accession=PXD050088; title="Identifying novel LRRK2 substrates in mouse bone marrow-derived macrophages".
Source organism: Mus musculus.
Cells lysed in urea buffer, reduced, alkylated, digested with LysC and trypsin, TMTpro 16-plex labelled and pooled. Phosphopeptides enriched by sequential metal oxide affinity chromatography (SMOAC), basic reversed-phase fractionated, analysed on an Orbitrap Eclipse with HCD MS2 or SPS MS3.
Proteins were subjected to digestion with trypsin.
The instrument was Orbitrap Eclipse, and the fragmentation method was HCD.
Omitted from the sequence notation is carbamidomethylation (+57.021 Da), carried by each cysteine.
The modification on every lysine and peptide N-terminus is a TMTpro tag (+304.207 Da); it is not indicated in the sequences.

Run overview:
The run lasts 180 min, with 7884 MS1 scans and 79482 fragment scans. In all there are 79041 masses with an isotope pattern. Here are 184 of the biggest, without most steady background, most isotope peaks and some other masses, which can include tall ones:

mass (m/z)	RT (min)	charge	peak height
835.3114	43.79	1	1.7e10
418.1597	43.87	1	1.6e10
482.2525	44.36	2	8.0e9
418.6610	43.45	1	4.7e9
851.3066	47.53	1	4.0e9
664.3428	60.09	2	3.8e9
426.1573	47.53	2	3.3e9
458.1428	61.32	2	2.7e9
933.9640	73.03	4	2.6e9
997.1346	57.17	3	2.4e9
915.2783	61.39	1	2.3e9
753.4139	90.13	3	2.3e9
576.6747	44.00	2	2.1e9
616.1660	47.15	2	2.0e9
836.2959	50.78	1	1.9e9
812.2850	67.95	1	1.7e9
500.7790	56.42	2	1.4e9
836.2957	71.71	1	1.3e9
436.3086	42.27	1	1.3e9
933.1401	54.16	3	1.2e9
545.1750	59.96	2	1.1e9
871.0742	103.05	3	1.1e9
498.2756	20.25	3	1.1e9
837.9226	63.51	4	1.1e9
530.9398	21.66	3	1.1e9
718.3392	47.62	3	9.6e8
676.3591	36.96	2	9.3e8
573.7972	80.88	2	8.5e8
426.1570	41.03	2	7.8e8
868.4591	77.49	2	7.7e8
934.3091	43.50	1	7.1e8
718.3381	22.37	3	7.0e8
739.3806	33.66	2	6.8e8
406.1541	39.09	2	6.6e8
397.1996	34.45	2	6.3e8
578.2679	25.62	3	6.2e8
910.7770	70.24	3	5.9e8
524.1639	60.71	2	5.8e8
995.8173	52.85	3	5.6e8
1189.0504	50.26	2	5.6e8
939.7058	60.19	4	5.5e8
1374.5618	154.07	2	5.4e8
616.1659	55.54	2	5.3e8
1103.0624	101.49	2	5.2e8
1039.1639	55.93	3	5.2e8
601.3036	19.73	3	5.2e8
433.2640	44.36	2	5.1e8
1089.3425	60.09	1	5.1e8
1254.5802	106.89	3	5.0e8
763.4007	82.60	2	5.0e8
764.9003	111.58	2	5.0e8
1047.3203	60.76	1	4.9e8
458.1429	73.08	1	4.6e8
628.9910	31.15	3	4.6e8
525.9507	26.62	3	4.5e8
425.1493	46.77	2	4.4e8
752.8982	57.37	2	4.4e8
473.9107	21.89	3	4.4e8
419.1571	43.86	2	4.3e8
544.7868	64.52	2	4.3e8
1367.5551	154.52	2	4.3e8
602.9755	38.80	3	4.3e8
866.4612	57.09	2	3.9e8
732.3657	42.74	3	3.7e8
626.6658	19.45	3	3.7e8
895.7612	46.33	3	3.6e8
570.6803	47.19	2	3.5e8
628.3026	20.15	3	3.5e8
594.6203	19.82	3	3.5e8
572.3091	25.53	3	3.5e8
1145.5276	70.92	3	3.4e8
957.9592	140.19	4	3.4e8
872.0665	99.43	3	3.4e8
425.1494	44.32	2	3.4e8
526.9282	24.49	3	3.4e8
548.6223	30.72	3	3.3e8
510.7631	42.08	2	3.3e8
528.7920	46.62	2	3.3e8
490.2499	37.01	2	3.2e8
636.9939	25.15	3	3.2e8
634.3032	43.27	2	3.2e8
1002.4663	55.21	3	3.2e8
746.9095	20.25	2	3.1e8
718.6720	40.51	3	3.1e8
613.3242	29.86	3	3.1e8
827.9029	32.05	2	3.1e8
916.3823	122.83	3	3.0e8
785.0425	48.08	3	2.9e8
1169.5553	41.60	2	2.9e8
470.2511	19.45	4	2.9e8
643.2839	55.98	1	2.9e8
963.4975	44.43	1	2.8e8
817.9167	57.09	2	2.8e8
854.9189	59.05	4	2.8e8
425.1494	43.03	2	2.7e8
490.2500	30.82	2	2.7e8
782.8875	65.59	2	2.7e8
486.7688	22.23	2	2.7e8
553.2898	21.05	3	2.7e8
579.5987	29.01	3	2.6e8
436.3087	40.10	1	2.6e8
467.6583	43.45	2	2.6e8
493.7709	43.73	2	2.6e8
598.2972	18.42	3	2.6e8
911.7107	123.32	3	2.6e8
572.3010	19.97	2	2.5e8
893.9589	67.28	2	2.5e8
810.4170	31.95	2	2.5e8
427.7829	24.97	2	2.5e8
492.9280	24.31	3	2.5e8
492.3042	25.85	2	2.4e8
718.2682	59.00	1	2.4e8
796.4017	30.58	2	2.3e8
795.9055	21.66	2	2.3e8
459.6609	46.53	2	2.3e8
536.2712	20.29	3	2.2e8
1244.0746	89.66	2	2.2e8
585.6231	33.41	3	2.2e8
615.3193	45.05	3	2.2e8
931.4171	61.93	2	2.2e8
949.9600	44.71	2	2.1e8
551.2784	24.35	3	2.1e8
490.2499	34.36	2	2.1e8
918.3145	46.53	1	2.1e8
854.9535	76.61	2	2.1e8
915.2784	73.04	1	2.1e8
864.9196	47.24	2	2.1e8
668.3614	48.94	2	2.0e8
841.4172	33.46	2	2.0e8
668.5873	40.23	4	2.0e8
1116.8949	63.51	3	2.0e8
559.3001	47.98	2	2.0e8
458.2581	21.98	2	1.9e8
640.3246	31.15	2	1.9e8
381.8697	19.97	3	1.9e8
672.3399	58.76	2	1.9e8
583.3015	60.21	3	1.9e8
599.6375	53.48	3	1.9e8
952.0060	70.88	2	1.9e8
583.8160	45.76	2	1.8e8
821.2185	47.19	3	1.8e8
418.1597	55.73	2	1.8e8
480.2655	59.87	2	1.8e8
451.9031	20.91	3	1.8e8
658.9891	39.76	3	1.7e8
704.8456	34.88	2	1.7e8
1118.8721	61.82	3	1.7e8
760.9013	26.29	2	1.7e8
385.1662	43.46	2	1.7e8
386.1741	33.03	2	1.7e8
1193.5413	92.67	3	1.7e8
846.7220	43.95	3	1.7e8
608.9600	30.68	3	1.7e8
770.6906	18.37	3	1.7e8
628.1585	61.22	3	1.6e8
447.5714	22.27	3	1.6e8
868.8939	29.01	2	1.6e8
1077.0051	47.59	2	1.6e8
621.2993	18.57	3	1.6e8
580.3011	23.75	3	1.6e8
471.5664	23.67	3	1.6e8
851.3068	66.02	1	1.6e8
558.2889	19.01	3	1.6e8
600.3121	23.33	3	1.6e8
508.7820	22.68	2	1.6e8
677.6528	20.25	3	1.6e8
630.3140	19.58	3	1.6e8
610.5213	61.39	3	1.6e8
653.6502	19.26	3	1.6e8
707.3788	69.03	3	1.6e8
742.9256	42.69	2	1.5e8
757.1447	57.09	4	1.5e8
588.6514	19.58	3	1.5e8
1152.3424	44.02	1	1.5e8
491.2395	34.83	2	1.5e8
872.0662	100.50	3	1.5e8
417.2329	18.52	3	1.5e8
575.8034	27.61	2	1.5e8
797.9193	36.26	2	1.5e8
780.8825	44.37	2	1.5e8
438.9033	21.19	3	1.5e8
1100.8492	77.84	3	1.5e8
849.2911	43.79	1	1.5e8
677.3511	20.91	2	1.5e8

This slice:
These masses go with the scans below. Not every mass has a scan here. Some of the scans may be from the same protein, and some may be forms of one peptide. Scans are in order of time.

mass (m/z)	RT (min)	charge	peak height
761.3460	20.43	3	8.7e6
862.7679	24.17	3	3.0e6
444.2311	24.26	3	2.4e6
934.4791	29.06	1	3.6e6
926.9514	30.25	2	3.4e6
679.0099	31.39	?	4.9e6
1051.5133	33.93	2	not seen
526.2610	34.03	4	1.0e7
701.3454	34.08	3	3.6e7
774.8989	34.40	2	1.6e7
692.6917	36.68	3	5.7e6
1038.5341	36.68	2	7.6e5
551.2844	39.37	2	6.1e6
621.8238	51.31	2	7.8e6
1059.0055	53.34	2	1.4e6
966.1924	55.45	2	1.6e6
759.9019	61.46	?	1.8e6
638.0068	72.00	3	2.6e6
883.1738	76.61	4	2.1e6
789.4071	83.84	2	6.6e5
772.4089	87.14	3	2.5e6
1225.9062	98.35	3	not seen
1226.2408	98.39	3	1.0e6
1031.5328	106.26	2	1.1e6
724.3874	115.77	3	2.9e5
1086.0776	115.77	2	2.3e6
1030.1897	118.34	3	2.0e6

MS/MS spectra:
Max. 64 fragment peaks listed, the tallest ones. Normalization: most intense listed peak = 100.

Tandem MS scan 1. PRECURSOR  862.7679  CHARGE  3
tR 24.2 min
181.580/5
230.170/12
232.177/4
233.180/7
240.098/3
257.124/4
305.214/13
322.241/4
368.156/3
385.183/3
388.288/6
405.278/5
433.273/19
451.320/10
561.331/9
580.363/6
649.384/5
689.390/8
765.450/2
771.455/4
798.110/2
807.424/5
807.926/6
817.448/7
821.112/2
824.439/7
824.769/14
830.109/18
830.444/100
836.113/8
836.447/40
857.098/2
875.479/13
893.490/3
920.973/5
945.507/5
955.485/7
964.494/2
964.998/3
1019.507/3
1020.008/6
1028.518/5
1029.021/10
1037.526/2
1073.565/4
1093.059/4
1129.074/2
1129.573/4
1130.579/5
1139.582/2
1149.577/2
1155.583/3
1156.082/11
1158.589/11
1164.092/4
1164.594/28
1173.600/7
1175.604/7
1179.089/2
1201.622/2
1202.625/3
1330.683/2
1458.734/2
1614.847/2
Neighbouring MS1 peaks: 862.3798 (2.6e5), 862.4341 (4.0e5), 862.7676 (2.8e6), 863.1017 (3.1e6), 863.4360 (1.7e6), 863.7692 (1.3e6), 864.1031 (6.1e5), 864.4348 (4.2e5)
Top hit: QQQQQQQQQRPES(ph)EK
Match probability: 99%
Fragment assignments: y1+ (451.320), y2+ (580.363), b1+ (433.273), b2+ (561.331), b3+ (689.390), b4+ (817.448), b5+ (945.507), b6+ (1073.565), b7+ (1201.622), b10++ (807.424), y3-H3PO4+ (649.384), y5-H3PO4+ (875.479), y11-H3PO4++ (836.447), y13-H3PO4++ (964.494), b14-H3PO4++ (1019.507), a1+ (405.278), prec-H3PO4+++ (830.109), prec-NH3+++ (857.098), QQQ internal (385.183), intact tag (305.214), b10++ isotope (807.926), y13-H3PO4++ isotope (964.998), b14-H3PO4++ isotope (1020.008)

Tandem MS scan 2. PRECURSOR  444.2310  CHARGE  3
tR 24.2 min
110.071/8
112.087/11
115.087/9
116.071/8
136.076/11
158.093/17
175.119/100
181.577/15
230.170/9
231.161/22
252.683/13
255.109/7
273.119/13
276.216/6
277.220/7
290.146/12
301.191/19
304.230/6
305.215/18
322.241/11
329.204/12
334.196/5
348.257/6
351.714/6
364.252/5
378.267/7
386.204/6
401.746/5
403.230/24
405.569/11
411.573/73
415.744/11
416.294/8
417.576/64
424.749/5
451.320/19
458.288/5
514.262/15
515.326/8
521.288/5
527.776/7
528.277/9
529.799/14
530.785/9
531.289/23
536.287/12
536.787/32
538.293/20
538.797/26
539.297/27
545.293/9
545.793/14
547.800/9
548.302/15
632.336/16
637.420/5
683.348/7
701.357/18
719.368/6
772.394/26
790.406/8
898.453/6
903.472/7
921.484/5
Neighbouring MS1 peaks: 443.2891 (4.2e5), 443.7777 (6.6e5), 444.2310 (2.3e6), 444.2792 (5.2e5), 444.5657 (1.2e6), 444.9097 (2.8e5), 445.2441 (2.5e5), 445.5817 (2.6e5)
Top hit: RAS(ph)TQLDR
Match probability: 98%
Fragment assignments: y1+ (175.119), y2+ (290.146), y3+ (403.230), y4+ (531.289), y5+ (632.336), b1++ (231.161), y1-NH3+ (158.093), y2-NH3+ (273.119), y3-NH3+ (386.204), y4-NH3+ (514.262), y6-H3PO4+ (701.357), y7-H3PO4+ (772.394), b2-NH3+ (515.326), b3-H3PO4++ (301.191), b4-H3PO4++ (351.714), b5-H3PO4++ (415.744), b7-H3PO4++ (529.799), prec-H3PO4+++ (411.573), Imm-R-NH3 (112.087), intact tag (305.215)

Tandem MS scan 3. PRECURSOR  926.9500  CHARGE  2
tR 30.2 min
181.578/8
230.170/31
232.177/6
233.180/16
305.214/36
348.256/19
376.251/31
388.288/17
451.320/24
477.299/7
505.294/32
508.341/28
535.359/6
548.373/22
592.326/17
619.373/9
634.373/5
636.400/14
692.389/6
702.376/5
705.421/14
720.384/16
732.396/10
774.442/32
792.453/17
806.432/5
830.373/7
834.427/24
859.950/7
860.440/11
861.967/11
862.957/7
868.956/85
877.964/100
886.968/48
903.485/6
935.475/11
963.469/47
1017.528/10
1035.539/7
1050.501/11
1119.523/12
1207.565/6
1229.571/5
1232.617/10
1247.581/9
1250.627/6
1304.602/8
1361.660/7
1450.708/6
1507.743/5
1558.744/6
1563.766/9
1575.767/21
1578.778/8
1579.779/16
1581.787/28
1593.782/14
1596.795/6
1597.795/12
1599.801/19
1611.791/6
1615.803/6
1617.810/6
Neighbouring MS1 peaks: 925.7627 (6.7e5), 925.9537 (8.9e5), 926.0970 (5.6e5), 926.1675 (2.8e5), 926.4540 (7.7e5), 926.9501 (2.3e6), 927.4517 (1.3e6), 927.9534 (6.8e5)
Top hit: AESQNESS(ph)QGK
Match probability: 99%
Fragment assignments: y1+ (451.320), y2+ (508.341), y3+ (636.400), b1+ (376.251), b2+ (505.294), b3+ (592.326), b4+ (720.384), b5+ (834.427), b6+ (963.469), b7+ (1050.501), y3-NH3+ (619.373), y4-H3PO4+ (705.421), y5-H3PO4+ (792.453), y7-H3PO4+ (1035.539), y9-H3PO4+ (1250.627), b4-H2O+ (702.376), b8-H3PO4+ (1119.523), b9-H3PO4+ (1247.581), b10-H3PO4+ (1304.602), a1+ (348.256), a2+ (477.299), a4+ (692.389), a5+ (806.432), a6+ (935.475), prec-H3PO4++ (877.964), intact tag (305.214)

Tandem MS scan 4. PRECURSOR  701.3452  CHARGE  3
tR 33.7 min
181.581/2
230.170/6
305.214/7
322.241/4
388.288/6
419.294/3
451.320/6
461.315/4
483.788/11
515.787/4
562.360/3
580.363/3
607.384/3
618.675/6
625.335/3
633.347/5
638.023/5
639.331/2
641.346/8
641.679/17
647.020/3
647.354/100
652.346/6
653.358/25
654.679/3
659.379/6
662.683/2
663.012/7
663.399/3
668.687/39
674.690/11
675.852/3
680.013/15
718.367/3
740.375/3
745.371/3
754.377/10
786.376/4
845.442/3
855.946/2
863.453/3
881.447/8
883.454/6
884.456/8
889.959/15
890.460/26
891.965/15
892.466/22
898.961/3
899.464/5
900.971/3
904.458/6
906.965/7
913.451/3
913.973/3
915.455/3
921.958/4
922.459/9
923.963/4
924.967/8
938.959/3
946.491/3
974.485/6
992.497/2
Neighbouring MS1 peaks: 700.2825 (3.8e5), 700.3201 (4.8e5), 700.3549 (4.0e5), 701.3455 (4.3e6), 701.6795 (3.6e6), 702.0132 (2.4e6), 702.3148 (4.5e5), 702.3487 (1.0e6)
Top hit: RES(ph)GEEFRM(ox)EK
Match probability: 90%
Fragment assignments: y1+ (451.320), y2+ (580.363), y5++ (515.787), b1+ (461.315), y3-CH4SO+ (663.399), y5-CH4SO++ (483.788), b3-H3PO4+ (659.379), b5-H3PO4+ (845.442), b6-H3PO4+ (974.485), b8-H3PO4++ (639.331), a2+ (562.360), prec-H3PO4+++ (668.687), prec-CH4SO+++ (680.013), intact tag (305.214)

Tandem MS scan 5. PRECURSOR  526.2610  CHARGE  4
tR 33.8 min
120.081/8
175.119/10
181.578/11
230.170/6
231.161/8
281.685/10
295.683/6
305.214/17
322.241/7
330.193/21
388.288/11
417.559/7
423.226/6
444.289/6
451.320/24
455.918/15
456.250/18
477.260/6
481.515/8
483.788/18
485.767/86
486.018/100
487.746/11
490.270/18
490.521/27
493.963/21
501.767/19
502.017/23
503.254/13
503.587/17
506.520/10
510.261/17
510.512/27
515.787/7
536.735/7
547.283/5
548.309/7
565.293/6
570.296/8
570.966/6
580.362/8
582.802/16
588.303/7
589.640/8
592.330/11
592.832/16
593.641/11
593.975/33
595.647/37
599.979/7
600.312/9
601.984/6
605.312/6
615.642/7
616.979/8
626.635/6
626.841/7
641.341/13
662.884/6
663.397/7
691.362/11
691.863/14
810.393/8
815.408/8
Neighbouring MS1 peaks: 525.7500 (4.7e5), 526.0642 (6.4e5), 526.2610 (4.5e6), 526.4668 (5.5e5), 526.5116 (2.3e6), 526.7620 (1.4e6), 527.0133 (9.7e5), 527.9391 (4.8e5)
The same neutral mass as scan 4, in a different charge state and at about the same time. Shared peaks include that scan's y1+, y2+ and y5++.
Top hit: RES(ph)GEEFRM(ox)EK
Match probability: 90%
Fragment assignments: y1+ (451.320), y2+ (580.362), y5++ (515.787), b1++ (231.161), b2++ (295.683), b6++ (536.735), y3-CH4SO+ (663.397), y5-CH4SO++ (483.788), b3-H3PO4++ (330.193), b5-H3PO4++ (423.226), b6-H3PO4++ (487.746), prec-H3PO4++++ (501.767), prec-CH4SO++++ (510.261), Imm-F (120.081), intact tag (305.214), prec-H3PO4++++ isotope (502.017), prec-CH4SO++++ isotope (510.512)

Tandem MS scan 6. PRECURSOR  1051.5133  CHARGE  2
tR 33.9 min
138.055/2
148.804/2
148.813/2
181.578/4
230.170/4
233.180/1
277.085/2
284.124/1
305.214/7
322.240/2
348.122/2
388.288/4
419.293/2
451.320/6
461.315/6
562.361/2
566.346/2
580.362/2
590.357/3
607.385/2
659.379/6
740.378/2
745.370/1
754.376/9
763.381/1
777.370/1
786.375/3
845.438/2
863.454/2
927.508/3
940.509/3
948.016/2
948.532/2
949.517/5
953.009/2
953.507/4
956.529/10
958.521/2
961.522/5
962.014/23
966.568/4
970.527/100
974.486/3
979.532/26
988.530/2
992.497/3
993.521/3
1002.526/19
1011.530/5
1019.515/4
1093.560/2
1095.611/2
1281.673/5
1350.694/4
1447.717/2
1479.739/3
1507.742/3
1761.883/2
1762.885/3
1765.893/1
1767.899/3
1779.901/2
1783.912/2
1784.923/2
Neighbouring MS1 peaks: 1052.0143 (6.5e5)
Same neutral mass as scan 4, at another charge and at about the same time. Shared peaks include scan 4's b1+, y1+ and y2+.
Top hit: RES(ph)GEEFRM(ox)EK
Match probability: 90%
Fragment assignments: y1+ (451.320), y2+ (580.362), b1+ (461.315), b2+ (590.357), y5-CH4SO+ (966.568), y6-CH4SO+ (1095.611), y8-CH4SO+ (1281.673), b3-H3PO4+ (659.379), b5-H3PO4+ (845.438), b6-H3PO4+ (974.486), b10-H3PO4++ (777.370), a2+ (562.361), prec-H3PO4++ (1002.526), prec-CH4SO++ (1019.515), intact tag (305.214)

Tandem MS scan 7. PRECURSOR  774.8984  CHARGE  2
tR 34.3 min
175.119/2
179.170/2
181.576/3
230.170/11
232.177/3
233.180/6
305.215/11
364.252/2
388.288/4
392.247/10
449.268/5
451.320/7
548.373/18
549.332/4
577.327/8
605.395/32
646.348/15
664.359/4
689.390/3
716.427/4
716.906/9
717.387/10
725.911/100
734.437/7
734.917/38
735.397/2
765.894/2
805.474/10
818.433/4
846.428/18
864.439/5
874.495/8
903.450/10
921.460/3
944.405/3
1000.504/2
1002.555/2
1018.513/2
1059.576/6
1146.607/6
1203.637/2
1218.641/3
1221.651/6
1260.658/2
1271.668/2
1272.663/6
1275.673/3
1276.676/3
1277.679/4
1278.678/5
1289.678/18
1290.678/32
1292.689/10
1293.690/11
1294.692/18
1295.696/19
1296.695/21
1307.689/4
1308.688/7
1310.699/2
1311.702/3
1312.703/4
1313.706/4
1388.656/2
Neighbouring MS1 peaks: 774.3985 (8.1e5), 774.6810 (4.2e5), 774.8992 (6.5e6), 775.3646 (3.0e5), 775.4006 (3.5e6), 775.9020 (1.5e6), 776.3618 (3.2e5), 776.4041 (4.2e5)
Top hit: SGQS(ph)AEGPK
Match probability: 99%
Fragment assignments: y1+ (451.320), y2+ (548.373), y3+ (605.395), y4+ (734.437), y5+ (805.474), b1+ (392.247), b2+ (449.268), b3+ (577.327), b6+ (944.405), y4-H2O+ (716.427), y6-H3PO4+ (874.495), y7-H3PO4+ (1002.555), y8-H3PO4+ (1059.576), b4-H3PO4+ (646.348), b5-H3PO4+ (717.387), b6-H3PO4+ (846.428), b7-H3PO4+ (903.450), b8-H3PO4+ (1000.504), a1+ (364.252), a3+ (549.332), prec-H3PO4++ (725.911), prec-H2O++ (765.894), intact tag (305.215)

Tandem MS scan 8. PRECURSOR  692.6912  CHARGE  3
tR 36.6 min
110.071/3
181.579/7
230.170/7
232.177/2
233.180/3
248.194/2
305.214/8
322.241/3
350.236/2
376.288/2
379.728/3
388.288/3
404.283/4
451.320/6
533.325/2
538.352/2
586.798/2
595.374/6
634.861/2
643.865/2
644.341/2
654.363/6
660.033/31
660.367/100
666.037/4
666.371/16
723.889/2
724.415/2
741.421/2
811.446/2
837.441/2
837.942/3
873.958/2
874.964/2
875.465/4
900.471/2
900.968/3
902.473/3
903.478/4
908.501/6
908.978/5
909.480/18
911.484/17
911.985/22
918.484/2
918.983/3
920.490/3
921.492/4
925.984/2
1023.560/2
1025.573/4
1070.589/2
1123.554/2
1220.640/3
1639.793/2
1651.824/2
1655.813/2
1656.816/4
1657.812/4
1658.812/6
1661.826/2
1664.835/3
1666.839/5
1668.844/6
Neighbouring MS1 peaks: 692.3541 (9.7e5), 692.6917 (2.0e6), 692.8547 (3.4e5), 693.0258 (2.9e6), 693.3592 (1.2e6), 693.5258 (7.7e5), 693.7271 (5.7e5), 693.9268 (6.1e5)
Top hit: VES(ph)RPTNPSEGSK
Match probability: 98%
Fragment assignments: y1+ (451.320), y2+ (538.352), y3+ (595.374), y4+ (724.415), y5+ (811.446), y6+ (908.501), y9+ (1220.640), b1+ (404.283), b2+ (533.325), b4-H3PO4++ (379.728), b7-H3PO4+ (1070.589), a1+ (376.288), prec-H3PO4+++ (660.033), intact tag (305.214)

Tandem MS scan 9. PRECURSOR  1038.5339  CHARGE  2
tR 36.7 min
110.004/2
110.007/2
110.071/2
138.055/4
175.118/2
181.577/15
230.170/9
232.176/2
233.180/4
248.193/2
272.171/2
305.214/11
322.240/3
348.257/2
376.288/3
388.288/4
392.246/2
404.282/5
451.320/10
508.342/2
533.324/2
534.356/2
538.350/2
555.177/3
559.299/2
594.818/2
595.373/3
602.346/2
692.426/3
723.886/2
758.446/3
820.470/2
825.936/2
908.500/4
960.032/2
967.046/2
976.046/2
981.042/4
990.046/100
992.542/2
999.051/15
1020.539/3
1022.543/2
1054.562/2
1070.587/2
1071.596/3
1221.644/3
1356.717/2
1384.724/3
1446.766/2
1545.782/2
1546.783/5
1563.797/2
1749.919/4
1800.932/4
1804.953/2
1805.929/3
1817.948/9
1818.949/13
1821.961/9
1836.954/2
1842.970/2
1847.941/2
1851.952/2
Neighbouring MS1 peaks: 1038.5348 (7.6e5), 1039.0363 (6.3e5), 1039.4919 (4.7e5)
Same neutral mass as scan 8, at another charge and at about the same time. Shared peaks include that scan's b1+, b2+, y1+, y2+, y3+ and y6+.
Top hit: VES(ph)RPTNPSEGSK
Match probability: 85%
Also possible: VESRPT(ph)NPSEGSK (5%)
The fragments leave the site open.
Fragment assignments for the first candidate: y1+ (451.320), y2+ (538.350), y3+ (595.373), y6+ (908.500), y7+ (1022.543), b1+ (404.282), b2+ (533.324), b3-H3PO4+ (602.346), b4-H3PO4+ (758.446), b7-H3PO4+ (1070.587), a1+ (376.288), intact tag (305.214), b7-H3PO4+ isotope (1071.596)

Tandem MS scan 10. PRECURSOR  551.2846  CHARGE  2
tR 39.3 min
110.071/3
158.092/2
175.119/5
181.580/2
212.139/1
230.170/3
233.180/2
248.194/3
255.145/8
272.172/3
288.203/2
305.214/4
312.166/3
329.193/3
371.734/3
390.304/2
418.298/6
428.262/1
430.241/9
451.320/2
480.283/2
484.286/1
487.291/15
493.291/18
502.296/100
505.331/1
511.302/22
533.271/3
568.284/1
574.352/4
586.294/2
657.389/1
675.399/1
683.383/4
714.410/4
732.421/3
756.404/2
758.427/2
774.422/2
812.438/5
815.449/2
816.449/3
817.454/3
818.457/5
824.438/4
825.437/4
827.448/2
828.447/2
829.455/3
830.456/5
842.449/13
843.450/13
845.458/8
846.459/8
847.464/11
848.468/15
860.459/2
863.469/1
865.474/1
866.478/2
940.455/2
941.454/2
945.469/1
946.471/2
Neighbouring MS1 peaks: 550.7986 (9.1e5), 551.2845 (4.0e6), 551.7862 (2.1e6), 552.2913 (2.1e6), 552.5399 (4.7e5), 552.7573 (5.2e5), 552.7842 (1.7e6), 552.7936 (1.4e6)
Top hit: LSS(ph)TGPR
Match probability: 98%
Fragment assignments: y1+ (175.119), y2+ (272.172), y3+ (329.193), y4+ (430.241), b1+ (418.298), b2+ (505.331), y1-NH3+ (158.092), y2-NH3+ (255.145), y3-NH3+ (312.166), y6-H3PO4+ (586.294), b3-H3PO4+ (574.352), b4-H3PO4+ (675.399), b5-H3PO4+ (732.421), a1+ (390.304), prec-H3PO4++ (502.296), intact tag (305.214)

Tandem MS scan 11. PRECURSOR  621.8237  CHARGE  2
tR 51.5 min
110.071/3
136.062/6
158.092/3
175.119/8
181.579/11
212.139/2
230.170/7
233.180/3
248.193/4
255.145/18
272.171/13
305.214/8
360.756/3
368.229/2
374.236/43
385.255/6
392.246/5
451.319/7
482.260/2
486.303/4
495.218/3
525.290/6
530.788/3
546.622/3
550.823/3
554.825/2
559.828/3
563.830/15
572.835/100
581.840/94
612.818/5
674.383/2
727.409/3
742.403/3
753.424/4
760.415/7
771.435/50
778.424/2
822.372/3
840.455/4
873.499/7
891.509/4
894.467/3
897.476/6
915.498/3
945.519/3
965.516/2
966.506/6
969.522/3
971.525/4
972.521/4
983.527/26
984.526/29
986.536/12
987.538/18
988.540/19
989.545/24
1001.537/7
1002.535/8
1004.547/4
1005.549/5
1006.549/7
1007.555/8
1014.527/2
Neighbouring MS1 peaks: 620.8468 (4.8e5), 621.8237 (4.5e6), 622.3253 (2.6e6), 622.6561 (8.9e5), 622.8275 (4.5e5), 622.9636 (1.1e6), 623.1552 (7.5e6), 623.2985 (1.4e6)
Top hit: S(ph)PTSTLPR
Match probability: 99%
Fragment assignments: y1+ (175.119), y2+ (272.171), y3+ (385.255), y4+ (486.303), y6+ (674.383), y7+ (771.435), y1-NH3+ (158.092), y2-NH3+ (255.145), y3-NH3+ (368.229), y7-H2O+ (753.424), b5-H3PO4+ (760.415), b6-H3PO4+ (873.499), prec-H3PO4++ (572.835), prec-H2O++ (612.818), intact tag (305.214)

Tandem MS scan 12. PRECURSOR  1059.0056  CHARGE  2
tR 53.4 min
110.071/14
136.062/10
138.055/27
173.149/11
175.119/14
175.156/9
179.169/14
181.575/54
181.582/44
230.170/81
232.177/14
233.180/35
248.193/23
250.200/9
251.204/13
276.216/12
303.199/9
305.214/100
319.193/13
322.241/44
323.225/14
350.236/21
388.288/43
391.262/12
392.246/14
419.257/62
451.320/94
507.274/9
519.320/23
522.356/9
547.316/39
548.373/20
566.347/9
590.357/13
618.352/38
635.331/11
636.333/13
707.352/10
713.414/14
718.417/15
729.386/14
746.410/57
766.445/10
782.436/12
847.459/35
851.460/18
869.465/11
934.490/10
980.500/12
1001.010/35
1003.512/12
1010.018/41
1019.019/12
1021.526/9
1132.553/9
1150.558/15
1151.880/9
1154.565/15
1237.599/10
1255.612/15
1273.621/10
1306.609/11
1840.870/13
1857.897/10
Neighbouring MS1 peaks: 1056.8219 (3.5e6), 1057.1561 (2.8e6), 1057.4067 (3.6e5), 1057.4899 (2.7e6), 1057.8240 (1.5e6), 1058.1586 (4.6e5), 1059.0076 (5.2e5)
Top hit: NQAQTSSESS(ph)FDK
Match probability: 98%
Fragment assignments: y1+ (451.320), y2+ (566.347), y3+ (713.414), b1+ (419.257), b2+ (547.316), b3+ (618.352), b4+ (746.410), b5+ (847.459), b6+ (934.490), b7+ (1021.526), b8+ (1150.558), b9+ (1237.599), y4-H3PO4+ (782.436), y5-H3PO4+ (869.465), y9-H3PO4+ (1273.621), b4-NH3+ (729.386), b7-H2O+ (1003.512), b8-H2O+ (1132.553), b10-H3PO4+ (1306.609), a1+ (391.262), a2+ (519.320), a3+ (590.357), a4+ (718.417), prec-H3PO4++ (1010.018), intact tag (305.214)

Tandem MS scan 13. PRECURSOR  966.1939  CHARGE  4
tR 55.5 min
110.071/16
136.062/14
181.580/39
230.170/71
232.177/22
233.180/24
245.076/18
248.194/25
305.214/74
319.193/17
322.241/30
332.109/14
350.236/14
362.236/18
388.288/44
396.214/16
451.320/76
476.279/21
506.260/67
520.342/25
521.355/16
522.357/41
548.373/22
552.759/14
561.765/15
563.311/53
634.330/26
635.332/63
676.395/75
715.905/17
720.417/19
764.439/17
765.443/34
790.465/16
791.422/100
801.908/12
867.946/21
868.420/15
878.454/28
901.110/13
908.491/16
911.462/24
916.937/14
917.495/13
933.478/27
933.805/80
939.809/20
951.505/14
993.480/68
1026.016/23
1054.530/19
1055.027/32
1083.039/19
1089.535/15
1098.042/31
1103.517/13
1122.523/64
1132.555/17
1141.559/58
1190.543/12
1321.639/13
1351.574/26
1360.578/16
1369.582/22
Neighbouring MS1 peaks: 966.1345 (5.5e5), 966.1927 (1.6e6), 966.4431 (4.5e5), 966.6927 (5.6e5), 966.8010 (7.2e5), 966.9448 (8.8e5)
Top hit: GNSLDSDECSLSSGTQSSGCPVAESRRDS(ph)K
Match probability: 90%
Also possible: GNSLDSDECSLSSGTQSSGCPVAES(ph)RRDSK (5%)
The fragments leave the site open.
Fragment assignments for the first candidate: y1+ (451.320), y13++ (916.937), y17++ (1103.517), y19++ (1190.543), b1+ (362.236), b2+ (476.279), b3+ (563.311), b4+ (676.395), b5+ (791.422), b6+ (878.454), b7+ (993.480), b8+ (1122.523), b10+ (1369.582), y2-H3PO4+ (520.342), y10-H3PO4++ (715.905), y13-H3PO4++ (867.946), y14-H3PO4++ (911.462), y16-H3PO4++ (1026.016), y17-H3PO4++ (1054.530), y18-H3PO4++ (1098.042), y19-H3PO4++ (1141.559), y22-H3PO4++ (1321.639), b10-H2O+ (1351.574), DE internal (245.076), SDE internal (332.109), intact tag (305.214), y17-H3PO4++ isotope (1055.027)

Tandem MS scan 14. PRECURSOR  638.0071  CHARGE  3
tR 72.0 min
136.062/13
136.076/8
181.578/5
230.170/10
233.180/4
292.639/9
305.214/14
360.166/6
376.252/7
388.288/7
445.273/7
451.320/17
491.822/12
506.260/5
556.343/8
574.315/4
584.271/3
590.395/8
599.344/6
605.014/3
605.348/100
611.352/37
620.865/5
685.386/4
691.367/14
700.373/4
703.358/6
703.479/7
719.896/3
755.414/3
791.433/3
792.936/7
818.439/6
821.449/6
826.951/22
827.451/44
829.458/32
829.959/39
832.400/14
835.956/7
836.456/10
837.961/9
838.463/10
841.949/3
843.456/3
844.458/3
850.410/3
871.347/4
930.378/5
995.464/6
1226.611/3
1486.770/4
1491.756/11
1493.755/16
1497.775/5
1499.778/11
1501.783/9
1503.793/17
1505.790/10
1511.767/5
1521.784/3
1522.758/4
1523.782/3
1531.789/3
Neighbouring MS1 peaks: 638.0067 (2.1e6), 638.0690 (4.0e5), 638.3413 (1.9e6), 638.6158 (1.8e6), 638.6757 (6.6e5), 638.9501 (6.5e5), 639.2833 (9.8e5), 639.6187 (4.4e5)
Top hit: AS(ph)EEEYVIRK
Match probability: 99%
Fragment assignments: y1+ (451.320), y5++ (491.822), y6++ (556.343), y7++ (620.865), y8++ (685.386), b1+ (376.252), b5+ (930.378), y2-NH3+ (590.395), y3-NH3+ (703.479), y9-H3PO4++ (719.896), b2-H3PO4+ (445.273), b3-H3PO4+ (574.315), b4-H3PO4+ (703.358), b5-H3PO4+ (832.400), b6-H3PO4+ (995.464), prec-H3PO4+++ (605.348), Imm-Y (136.076), intact tag (305.214)

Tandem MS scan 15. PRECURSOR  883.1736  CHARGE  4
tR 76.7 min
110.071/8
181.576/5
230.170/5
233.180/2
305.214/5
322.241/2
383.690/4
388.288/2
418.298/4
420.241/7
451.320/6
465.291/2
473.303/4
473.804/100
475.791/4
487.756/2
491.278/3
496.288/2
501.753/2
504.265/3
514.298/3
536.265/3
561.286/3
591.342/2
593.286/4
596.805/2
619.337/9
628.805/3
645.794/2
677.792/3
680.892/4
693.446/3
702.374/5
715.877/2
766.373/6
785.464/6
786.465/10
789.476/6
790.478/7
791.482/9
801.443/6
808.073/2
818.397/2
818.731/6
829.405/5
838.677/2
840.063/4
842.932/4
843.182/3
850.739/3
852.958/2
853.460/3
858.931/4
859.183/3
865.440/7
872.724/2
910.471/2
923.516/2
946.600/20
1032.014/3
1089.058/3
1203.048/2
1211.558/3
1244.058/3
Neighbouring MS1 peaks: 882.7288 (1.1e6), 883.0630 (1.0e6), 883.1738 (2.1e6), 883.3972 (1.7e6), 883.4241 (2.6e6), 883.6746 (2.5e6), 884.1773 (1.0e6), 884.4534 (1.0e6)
Top hit: DAQM(ox)VHS(ph)NALNEDTQDELGDPRLEK
Match probability: 99%
Fragment assignments: y1+ (451.320), y3+ (693.446), y5+ (946.600), y5++ (473.804), y9++ (680.892), y12++ (852.958), y13++ (910.471), y15++ (1032.014), b1+ (420.241), b2+ (491.278), b3+ (619.337), b4+ (766.373), b5+ (865.440), b6++ (501.753), b9++ (677.792), y5-NH3++ (465.291), b4-CH4SO+ (702.374), b5-CH4SO+ (801.443), b7-H3PO4++ (536.265), b8-H3PO4++ (593.286), b9-H3PO4++ (628.805), a3+ (591.342), PRLE internal (496.288), Imm-H (110.071), intact tag (305.214), y12++ isotope (853.460)

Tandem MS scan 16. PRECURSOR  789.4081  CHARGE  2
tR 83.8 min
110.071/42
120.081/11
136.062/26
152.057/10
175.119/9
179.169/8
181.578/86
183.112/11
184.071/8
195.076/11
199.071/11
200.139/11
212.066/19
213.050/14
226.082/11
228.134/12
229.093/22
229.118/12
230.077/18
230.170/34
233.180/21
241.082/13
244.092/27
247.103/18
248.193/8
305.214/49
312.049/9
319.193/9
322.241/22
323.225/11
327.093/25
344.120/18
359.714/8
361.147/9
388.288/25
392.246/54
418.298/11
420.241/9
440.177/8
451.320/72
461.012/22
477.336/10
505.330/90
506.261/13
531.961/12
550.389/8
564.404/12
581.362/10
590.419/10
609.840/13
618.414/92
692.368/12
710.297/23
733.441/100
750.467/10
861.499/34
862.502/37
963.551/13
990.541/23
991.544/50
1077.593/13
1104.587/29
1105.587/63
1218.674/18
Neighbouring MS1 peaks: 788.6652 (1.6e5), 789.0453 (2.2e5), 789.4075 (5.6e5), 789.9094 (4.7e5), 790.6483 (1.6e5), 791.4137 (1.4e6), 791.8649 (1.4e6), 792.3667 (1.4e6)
Top hit: SLLDQENLNNN
Match probability: 99%
Fragment assignments: y2+ (247.103), y3+ (361.147), b1+ (392.246), b2+ (505.330), b3+ (618.414), b4+ (733.441), b5+ (861.499), b6+ (990.541), b7+ (1104.587), y2-H2O+ (229.093), y2-NH3+ (230.077), y3-NH3+ (344.120), a2+ (477.336), a3+ (590.419), intact tag (305.214), b5+ isotope (862.502)

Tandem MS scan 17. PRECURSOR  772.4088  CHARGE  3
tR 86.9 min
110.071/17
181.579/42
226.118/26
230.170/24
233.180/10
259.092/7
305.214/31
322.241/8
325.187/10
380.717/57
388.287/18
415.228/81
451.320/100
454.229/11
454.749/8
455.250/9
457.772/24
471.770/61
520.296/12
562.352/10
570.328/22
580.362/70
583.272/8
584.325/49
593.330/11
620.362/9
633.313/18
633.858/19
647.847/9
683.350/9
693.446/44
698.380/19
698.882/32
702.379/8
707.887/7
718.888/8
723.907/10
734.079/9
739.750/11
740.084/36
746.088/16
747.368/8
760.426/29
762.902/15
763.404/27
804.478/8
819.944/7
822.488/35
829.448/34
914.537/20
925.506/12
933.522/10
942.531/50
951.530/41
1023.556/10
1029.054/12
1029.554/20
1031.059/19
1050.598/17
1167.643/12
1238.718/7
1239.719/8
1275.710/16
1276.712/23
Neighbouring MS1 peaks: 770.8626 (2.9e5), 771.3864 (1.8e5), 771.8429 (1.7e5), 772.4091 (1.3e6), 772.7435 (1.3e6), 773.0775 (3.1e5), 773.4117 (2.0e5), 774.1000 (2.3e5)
Top hit: PRSDS(ph)LPQVEELEK
Match probability: 99%
Fragment assignments: y1+ (451.320), y2+ (580.362), y3+ (693.446), y4+ (822.488), y5+ (951.530), y6+ (1050.598), y8+ (1275.710), b4+ (760.426), b4++ (380.717), b8++ (633.313), b10++ (747.368), y2-H2O+ (562.352), y4-H2O+ (804.478), y5-H2O+ (933.522), b5-H3PO4+ (829.448), b5-H3PO4++ (415.228), b6-H3PO4+ (942.531), b6-H3PO4++ (471.770), b7-H3PO4++ (520.296), b8-H3PO4+ (1167.643), b8-H3PO4++ (584.325), b9-H3PO4++ (633.858), b10-H3PO4++ (698.380), b11-H3PO4++ (762.902), prec-H3PO4+++ (739.750), PQ internal (226.118), EE internal (259.092), PQV internal (325.187), PQVE internal (454.229), PQVEE internal (583.272), intact tag (305.214), b10-H3PO4++ isotope (698.882), b11-H3PO4++ isotope (763.404), y8+ isotope (1276.712)

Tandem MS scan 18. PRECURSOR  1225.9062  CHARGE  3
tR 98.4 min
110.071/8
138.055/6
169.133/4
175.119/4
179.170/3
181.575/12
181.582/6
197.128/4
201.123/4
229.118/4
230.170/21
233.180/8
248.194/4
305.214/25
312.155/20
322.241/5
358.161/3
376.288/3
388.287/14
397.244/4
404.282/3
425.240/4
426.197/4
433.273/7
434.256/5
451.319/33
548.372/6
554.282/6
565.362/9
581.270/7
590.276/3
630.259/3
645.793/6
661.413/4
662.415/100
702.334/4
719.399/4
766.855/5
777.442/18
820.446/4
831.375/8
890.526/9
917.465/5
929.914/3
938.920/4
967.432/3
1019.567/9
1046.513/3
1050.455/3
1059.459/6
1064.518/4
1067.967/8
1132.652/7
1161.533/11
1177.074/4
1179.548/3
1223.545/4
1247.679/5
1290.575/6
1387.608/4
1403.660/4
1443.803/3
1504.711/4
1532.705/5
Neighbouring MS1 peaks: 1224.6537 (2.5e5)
Top hit: EREES(ph)EDELEETNGSNPVDIEIDPNK
Match probability: 99%
Fragment assignments: y1+ (451.319), y2+ (565.362), y3+ (662.415), y4+ (777.442), y5+ (890.526), y6+ (1019.567), y7+ (1132.652), y8+ (1247.679), y10+ (1443.803), b1+ (434.256), b3+ (719.399), b7++ (630.259), b5-H3PO4+ (917.465), b6-H3PO4+ (1046.513), b7-H3PO4+ (1161.533), b7-H3PO4++ (581.270), b8-H3PO4+ (1290.575), b8-H3PO4++ (645.793), b9-H3PO4+ (1403.660), b9-H3PO4++ (702.334), b10-H3PO4+ (1532.705), b10-H3PO4++ (766.855), b11-H3PO4++ (831.375), b13-H3PO4++ (938.920), b14-H3PO4++ (967.432), b16-H3PO4++ (1067.967), b19-H3PO4++ (1223.545), PV-CO internal (169.133), PV internal (197.128), DI-CO internal (201.123), DI internal (229.118), PVD internal (312.155), DEL internal (358.161), PVDI internal (425.240), NPVD internal (426.197), PVDIE internal (554.282), intact tag (305.214)

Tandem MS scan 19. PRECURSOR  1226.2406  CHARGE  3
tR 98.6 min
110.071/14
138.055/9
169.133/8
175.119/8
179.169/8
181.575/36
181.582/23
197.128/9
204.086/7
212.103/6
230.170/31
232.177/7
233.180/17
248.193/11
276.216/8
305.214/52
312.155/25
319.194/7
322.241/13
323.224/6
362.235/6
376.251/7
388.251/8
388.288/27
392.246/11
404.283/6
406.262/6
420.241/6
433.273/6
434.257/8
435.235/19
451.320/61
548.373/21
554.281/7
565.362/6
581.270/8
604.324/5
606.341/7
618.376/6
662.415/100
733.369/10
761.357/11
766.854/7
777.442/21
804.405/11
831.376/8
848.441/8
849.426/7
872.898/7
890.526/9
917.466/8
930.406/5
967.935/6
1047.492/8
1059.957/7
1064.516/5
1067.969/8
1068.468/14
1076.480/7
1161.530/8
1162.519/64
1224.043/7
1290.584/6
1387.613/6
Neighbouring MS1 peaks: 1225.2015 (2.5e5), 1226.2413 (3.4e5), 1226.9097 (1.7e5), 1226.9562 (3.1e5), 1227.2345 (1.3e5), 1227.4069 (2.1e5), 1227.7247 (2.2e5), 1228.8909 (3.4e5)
Top hit: EREES(ph)EDELEETNGSNPVDIEIDPNK isolated at M+1
Match probability: 95%
Fragment assignments: y1+ (451.320), y2+ (565.362), y3+ (662.415), y4+ (777.442), y5+ (890.526), b1+ (434.257), b4+ (848.441), b5-H3PO4+ (917.466), b7-H3PO4+ (1161.530), b7-H3PO4++ (581.270), b8-H3PO4+ (1290.584), b10-H3PO4++ (766.854), b11-H3PO4++ (831.376), b16-H3PO4++ (1067.969), a1+ (406.262), PVD internal (312.155), PVDIE internal (554.281), intact tag (305.214), b16-H3PO4++ isotope (1068.468)

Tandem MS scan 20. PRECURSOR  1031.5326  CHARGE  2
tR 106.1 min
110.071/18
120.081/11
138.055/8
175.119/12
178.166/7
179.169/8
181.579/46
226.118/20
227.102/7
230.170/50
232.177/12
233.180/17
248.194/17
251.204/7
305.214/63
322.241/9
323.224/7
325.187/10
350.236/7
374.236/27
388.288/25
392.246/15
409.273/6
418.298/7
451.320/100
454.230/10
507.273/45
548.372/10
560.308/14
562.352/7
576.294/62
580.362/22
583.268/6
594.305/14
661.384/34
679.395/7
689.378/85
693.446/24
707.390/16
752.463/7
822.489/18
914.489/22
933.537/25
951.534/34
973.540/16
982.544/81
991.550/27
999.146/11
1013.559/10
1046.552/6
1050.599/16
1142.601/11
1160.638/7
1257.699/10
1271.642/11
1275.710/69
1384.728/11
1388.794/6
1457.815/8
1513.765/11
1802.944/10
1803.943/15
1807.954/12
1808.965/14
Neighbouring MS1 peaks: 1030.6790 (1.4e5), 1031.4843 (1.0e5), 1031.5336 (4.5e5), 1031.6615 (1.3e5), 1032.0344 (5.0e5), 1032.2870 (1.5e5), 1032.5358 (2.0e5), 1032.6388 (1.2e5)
Compared with scan 17, the neutral mass is about 253.15 Da lighter. The peaks in common include that scan's y1+, y2+, y3+, y4+, y5+, y6+ and y8+. Moved by the same mass: that scan's b4+ to 507.273 (b2+ here).
Top hit: SDS(ph)LPQVEELEK
Match probability: 99%
Fragment assignments: y1+ (451.320), y2+ (580.362), y3+ (693.446), y4+ (822.489), y5+ (951.534), y6+ (1050.599), y8+ (1275.710), y9+ (1388.794), b1+ (392.246), b2+ (507.273), y2-H2O+ (562.352), y7-H2O+ (1160.638), y8-H2O+ (1257.699), y10-H3PO4+ (1457.815), b3-H3PO4+ (576.294), b4-H3PO4+ (689.378), b6-H3PO4+ (914.489), b7-H3PO4+ (1013.559), b8-H3PO4+ (1142.601), b9-H3PO4+ (1271.642), b10-H3PO4+ (1384.728), b11-H3PO4+ (1513.765), prec-H3PO4++ (982.544), PQ internal (226.118), PQV internal (325.187), PQVE internal (454.230), PQVEE internal (583.268), intact tag (305.214)

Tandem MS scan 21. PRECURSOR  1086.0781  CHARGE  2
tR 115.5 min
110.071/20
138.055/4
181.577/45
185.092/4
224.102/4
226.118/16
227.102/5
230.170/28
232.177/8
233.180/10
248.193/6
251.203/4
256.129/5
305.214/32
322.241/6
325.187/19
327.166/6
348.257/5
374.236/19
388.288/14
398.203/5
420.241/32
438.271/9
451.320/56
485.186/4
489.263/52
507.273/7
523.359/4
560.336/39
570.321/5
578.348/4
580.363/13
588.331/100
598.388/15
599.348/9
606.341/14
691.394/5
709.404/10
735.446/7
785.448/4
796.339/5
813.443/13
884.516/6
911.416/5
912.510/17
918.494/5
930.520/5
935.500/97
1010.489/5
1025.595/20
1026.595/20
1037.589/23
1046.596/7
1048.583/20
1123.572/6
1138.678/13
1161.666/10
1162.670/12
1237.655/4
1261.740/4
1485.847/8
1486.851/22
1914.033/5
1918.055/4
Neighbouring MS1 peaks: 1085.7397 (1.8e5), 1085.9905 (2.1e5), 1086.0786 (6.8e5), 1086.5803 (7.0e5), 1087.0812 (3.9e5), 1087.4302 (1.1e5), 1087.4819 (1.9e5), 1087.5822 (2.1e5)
Top hit: DS(ph)VPQVLLPEEEK
Match probability: 99%
Fragment assignments: y1+ (451.320), y2+ (580.363), y3+ (709.404), y5+ (935.500), y6+ (1048.583), y7+ (1161.666), y10+ (1485.847), b1+ (420.241), b5+ (911.416), b6+ (1010.489), b7+ (1123.572), y3-H2O+ (691.394), b2-H3PO4+ (489.263), b3-H3PO4+ (588.331), b5-H3PO4+ (813.443), b6-H3PO4+ (912.510), b7-H3PO4+ (1025.595), b8-H3PO4+ (1138.678), PQ internal (226.118), PE internal (227.102), VPQ internal (325.187), PQVL internal (438.271), PEEE internal (485.186), intact tag (305.214), b7-H3PO4+ isotope (1026.595), y7+ isotope (1162.670)

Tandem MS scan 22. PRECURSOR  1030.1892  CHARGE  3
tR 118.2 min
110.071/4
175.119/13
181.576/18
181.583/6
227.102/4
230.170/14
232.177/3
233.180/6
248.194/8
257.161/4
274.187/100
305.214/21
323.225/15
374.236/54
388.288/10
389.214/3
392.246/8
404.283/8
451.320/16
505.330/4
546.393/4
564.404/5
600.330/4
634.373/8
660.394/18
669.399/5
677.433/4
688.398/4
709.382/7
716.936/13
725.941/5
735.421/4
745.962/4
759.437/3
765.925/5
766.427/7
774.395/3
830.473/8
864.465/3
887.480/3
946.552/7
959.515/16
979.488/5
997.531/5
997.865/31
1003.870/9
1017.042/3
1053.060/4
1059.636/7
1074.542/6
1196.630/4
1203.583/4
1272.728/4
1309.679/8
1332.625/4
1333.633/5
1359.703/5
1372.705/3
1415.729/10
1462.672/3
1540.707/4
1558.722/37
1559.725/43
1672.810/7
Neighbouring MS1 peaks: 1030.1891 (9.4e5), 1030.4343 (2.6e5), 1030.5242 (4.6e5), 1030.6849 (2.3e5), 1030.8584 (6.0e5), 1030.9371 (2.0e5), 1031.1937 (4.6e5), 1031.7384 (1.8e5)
Top hit: S(ph)PESSIKIPEEEDEAASVLDVR
Match probability: 85%
Also possible: SPES(ph)SIKIPEEEDEAASVLDVR (10%); SPESS(ph)IKIPEEEDEAASVLDVR (5%)
The fragments leave the site open.
Fragment assignments for the first candidate: y1+ (175.119), y2+ (274.187), y3+ (389.214), y6+ (688.398), y7+ (759.437), y8+ (830.473), y9+ (959.515), y10+ (1074.542), y11+ (1203.583), y12+ (1332.625), y14+ (1558.722), b7++ (709.382), b8++ (765.925), y2-NH3+ (257.161), y14-H2O+ (1540.707), b3-H3PO4+ (600.330), b5-H3PO4+ (774.395), b6-H3PO4+ (887.480), b7-H3PO4++ (660.394), b8-H3PO4++ (716.936), prec-H3PO4+++ (997.531), PESSIK internal (946.552), intact tag (305.214), b8++ isotope (766.427), y12+ isotope (1333.633), y14+ isotope (1559.725)

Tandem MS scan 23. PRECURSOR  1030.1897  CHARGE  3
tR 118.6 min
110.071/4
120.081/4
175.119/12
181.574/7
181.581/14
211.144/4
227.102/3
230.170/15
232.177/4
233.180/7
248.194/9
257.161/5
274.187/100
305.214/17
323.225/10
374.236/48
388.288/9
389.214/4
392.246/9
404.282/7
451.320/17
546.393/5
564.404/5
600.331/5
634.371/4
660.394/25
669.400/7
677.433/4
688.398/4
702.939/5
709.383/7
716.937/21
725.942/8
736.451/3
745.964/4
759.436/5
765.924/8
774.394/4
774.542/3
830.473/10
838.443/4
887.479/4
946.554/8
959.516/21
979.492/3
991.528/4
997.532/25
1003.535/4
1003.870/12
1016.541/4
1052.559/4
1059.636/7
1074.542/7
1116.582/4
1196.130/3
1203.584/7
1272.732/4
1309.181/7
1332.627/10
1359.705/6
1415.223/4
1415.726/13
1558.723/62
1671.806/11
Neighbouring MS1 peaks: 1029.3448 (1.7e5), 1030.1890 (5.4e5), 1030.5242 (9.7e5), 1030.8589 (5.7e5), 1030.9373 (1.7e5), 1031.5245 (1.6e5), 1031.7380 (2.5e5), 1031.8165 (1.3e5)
Same precursor as scan 22 and at about the same time. Shared peaks include scan 22's y6+, y7+, y8+, y9+, y10+, y11+, y12+ and y14+.
Top hit: S(ph)PESSIKIPEEEDEAASVLDVR
Match probability: 98%
Fragment assignments: y1+ (175.119), y2+ (274.187), y3+ (389.214), y6+ (688.398), y7+ (759.436), y8+ (830.473), y9+ (959.516), y10+ (1074.542), y11+ (1203.584), y12+ (1332.627), y14+ (1558.723), y15+ (1671.806), y16++ (1052.559), y19++ (1196.130), y21++ (1309.181), b7++ (709.383), b8++ (765.924), y2-NH3+ (257.161), b3-H3PO4+ (600.331), b5-H3PO4+ (774.394), b6-H3PO4+ (887.479), b7-H3PO4++ (660.394), b8-H3PO4++ (716.937), b13-H3PO4++ (1016.541), b15-H3PO4++ (1116.582), prec-H3PO4+++ (997.532), IP internal (211.144), PE internal (227.102), IK internal (546.393), PESSIK internal (946.554), intact tag (305.214)

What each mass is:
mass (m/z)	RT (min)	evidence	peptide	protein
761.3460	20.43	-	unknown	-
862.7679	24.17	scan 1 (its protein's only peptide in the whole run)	QQQQQQQQQRPES(ph)EK	Dhx29 (rests on one peptide)
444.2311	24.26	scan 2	RAS(ph)TQLDR	Ssh1
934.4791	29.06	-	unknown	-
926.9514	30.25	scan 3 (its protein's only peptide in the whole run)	AESQNESS(ph)QGK	Tlk1 (rests on one peptide)
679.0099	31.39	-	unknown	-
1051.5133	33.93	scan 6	RES(ph)GEEFRM(ox)EK	Lrpap1
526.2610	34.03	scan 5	RES(ph)GEEFRM(ox)EK	Lrpap1
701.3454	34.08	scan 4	RES(ph)GEEFRM(ox)EK	Lrpap1
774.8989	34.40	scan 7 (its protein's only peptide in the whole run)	SGQS(ph)AEGPK	Alpk1 (rests on one peptide)
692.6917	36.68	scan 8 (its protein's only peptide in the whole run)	VES(ph)RPTNPSEGSK	Trappc9 (rests on one peptide)
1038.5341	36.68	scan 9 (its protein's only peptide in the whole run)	VES(ph)RPTNPSEGSK (site uncertain)	Trappc9 (rests on one peptide)
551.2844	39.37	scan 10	LSS(ph)TGPR	Atad2
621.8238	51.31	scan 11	S(ph)PTSTLPR	Ssh1
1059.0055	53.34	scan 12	NQAQTSSESS(ph)FDK	Atad2
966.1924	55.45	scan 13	GNSLDSDECSLSSGTQSSGCPVAESRRDS(ph)K (site uncertain)	Tiam2
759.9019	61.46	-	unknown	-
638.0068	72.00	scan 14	AS(ph)EEEYVIRK	Arhgef6
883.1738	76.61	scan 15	DAQM(ox)VHS(ph)NALNEDTQDELGDPRLEK	Lrpap1
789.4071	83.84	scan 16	SLLDQENLNNN	Ssh1
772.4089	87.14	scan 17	PRSDS(ph)LPQVEELEK	Ssh1
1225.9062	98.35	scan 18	EREES(ph)EDELEETNGSNPVDIEIDPNK	Rcor1
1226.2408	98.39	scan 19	EREES(ph)EDELEETNGSNPVDIEIDPNK isolated at M+1	Rcor1
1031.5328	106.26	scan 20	SDS(ph)LPQVEELEK	Ssh1
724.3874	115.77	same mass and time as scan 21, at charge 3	DS(ph)VPQVLLPEEEK	Arhgef6
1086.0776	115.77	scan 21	DS(ph)VPQVLLPEEEK	Arhgef6
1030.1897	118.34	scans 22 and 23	S(ph)PESSIKIPEEEDEAASVLDVR	Rcor1

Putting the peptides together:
- Scans 2, 11, 16, 17 and 20: 5 peptides of Protein phosphatase Slingshot homolog 1 (Ssh1, Q76I79). These scans cover residues 581-594, 605-623 and 889-896 of its 1042 residues.
- Scans 4, 5, 6 and 15: 2 peptides of Alpha-2-macroglobulin receptor-associated protein (Lrpap1, P55302). These scans cover residues 51-61 and 132-156 of its 360 residues.
- Scans 10 and 12: 2 peptides of ATPase family AAA domain-containing protein 2 (Atad2, G3X963). These scans cover residues 78-90 and 315-321 of its 1364 residues.
- Scans 14 and 21: 2 peptides of Rho guanine nucleotide exchange factor 6 (Arhgef6, Q8K4I3). These scans cover residues 638-647 and 678-690 of its 771 residues.
- Scans 18, 19, 22 and 23: 2 peptides of REST corepressor 1 (Rcor1, Q8CFE3). These scans cover residues 250-275 and 454-475 of its 480 residues.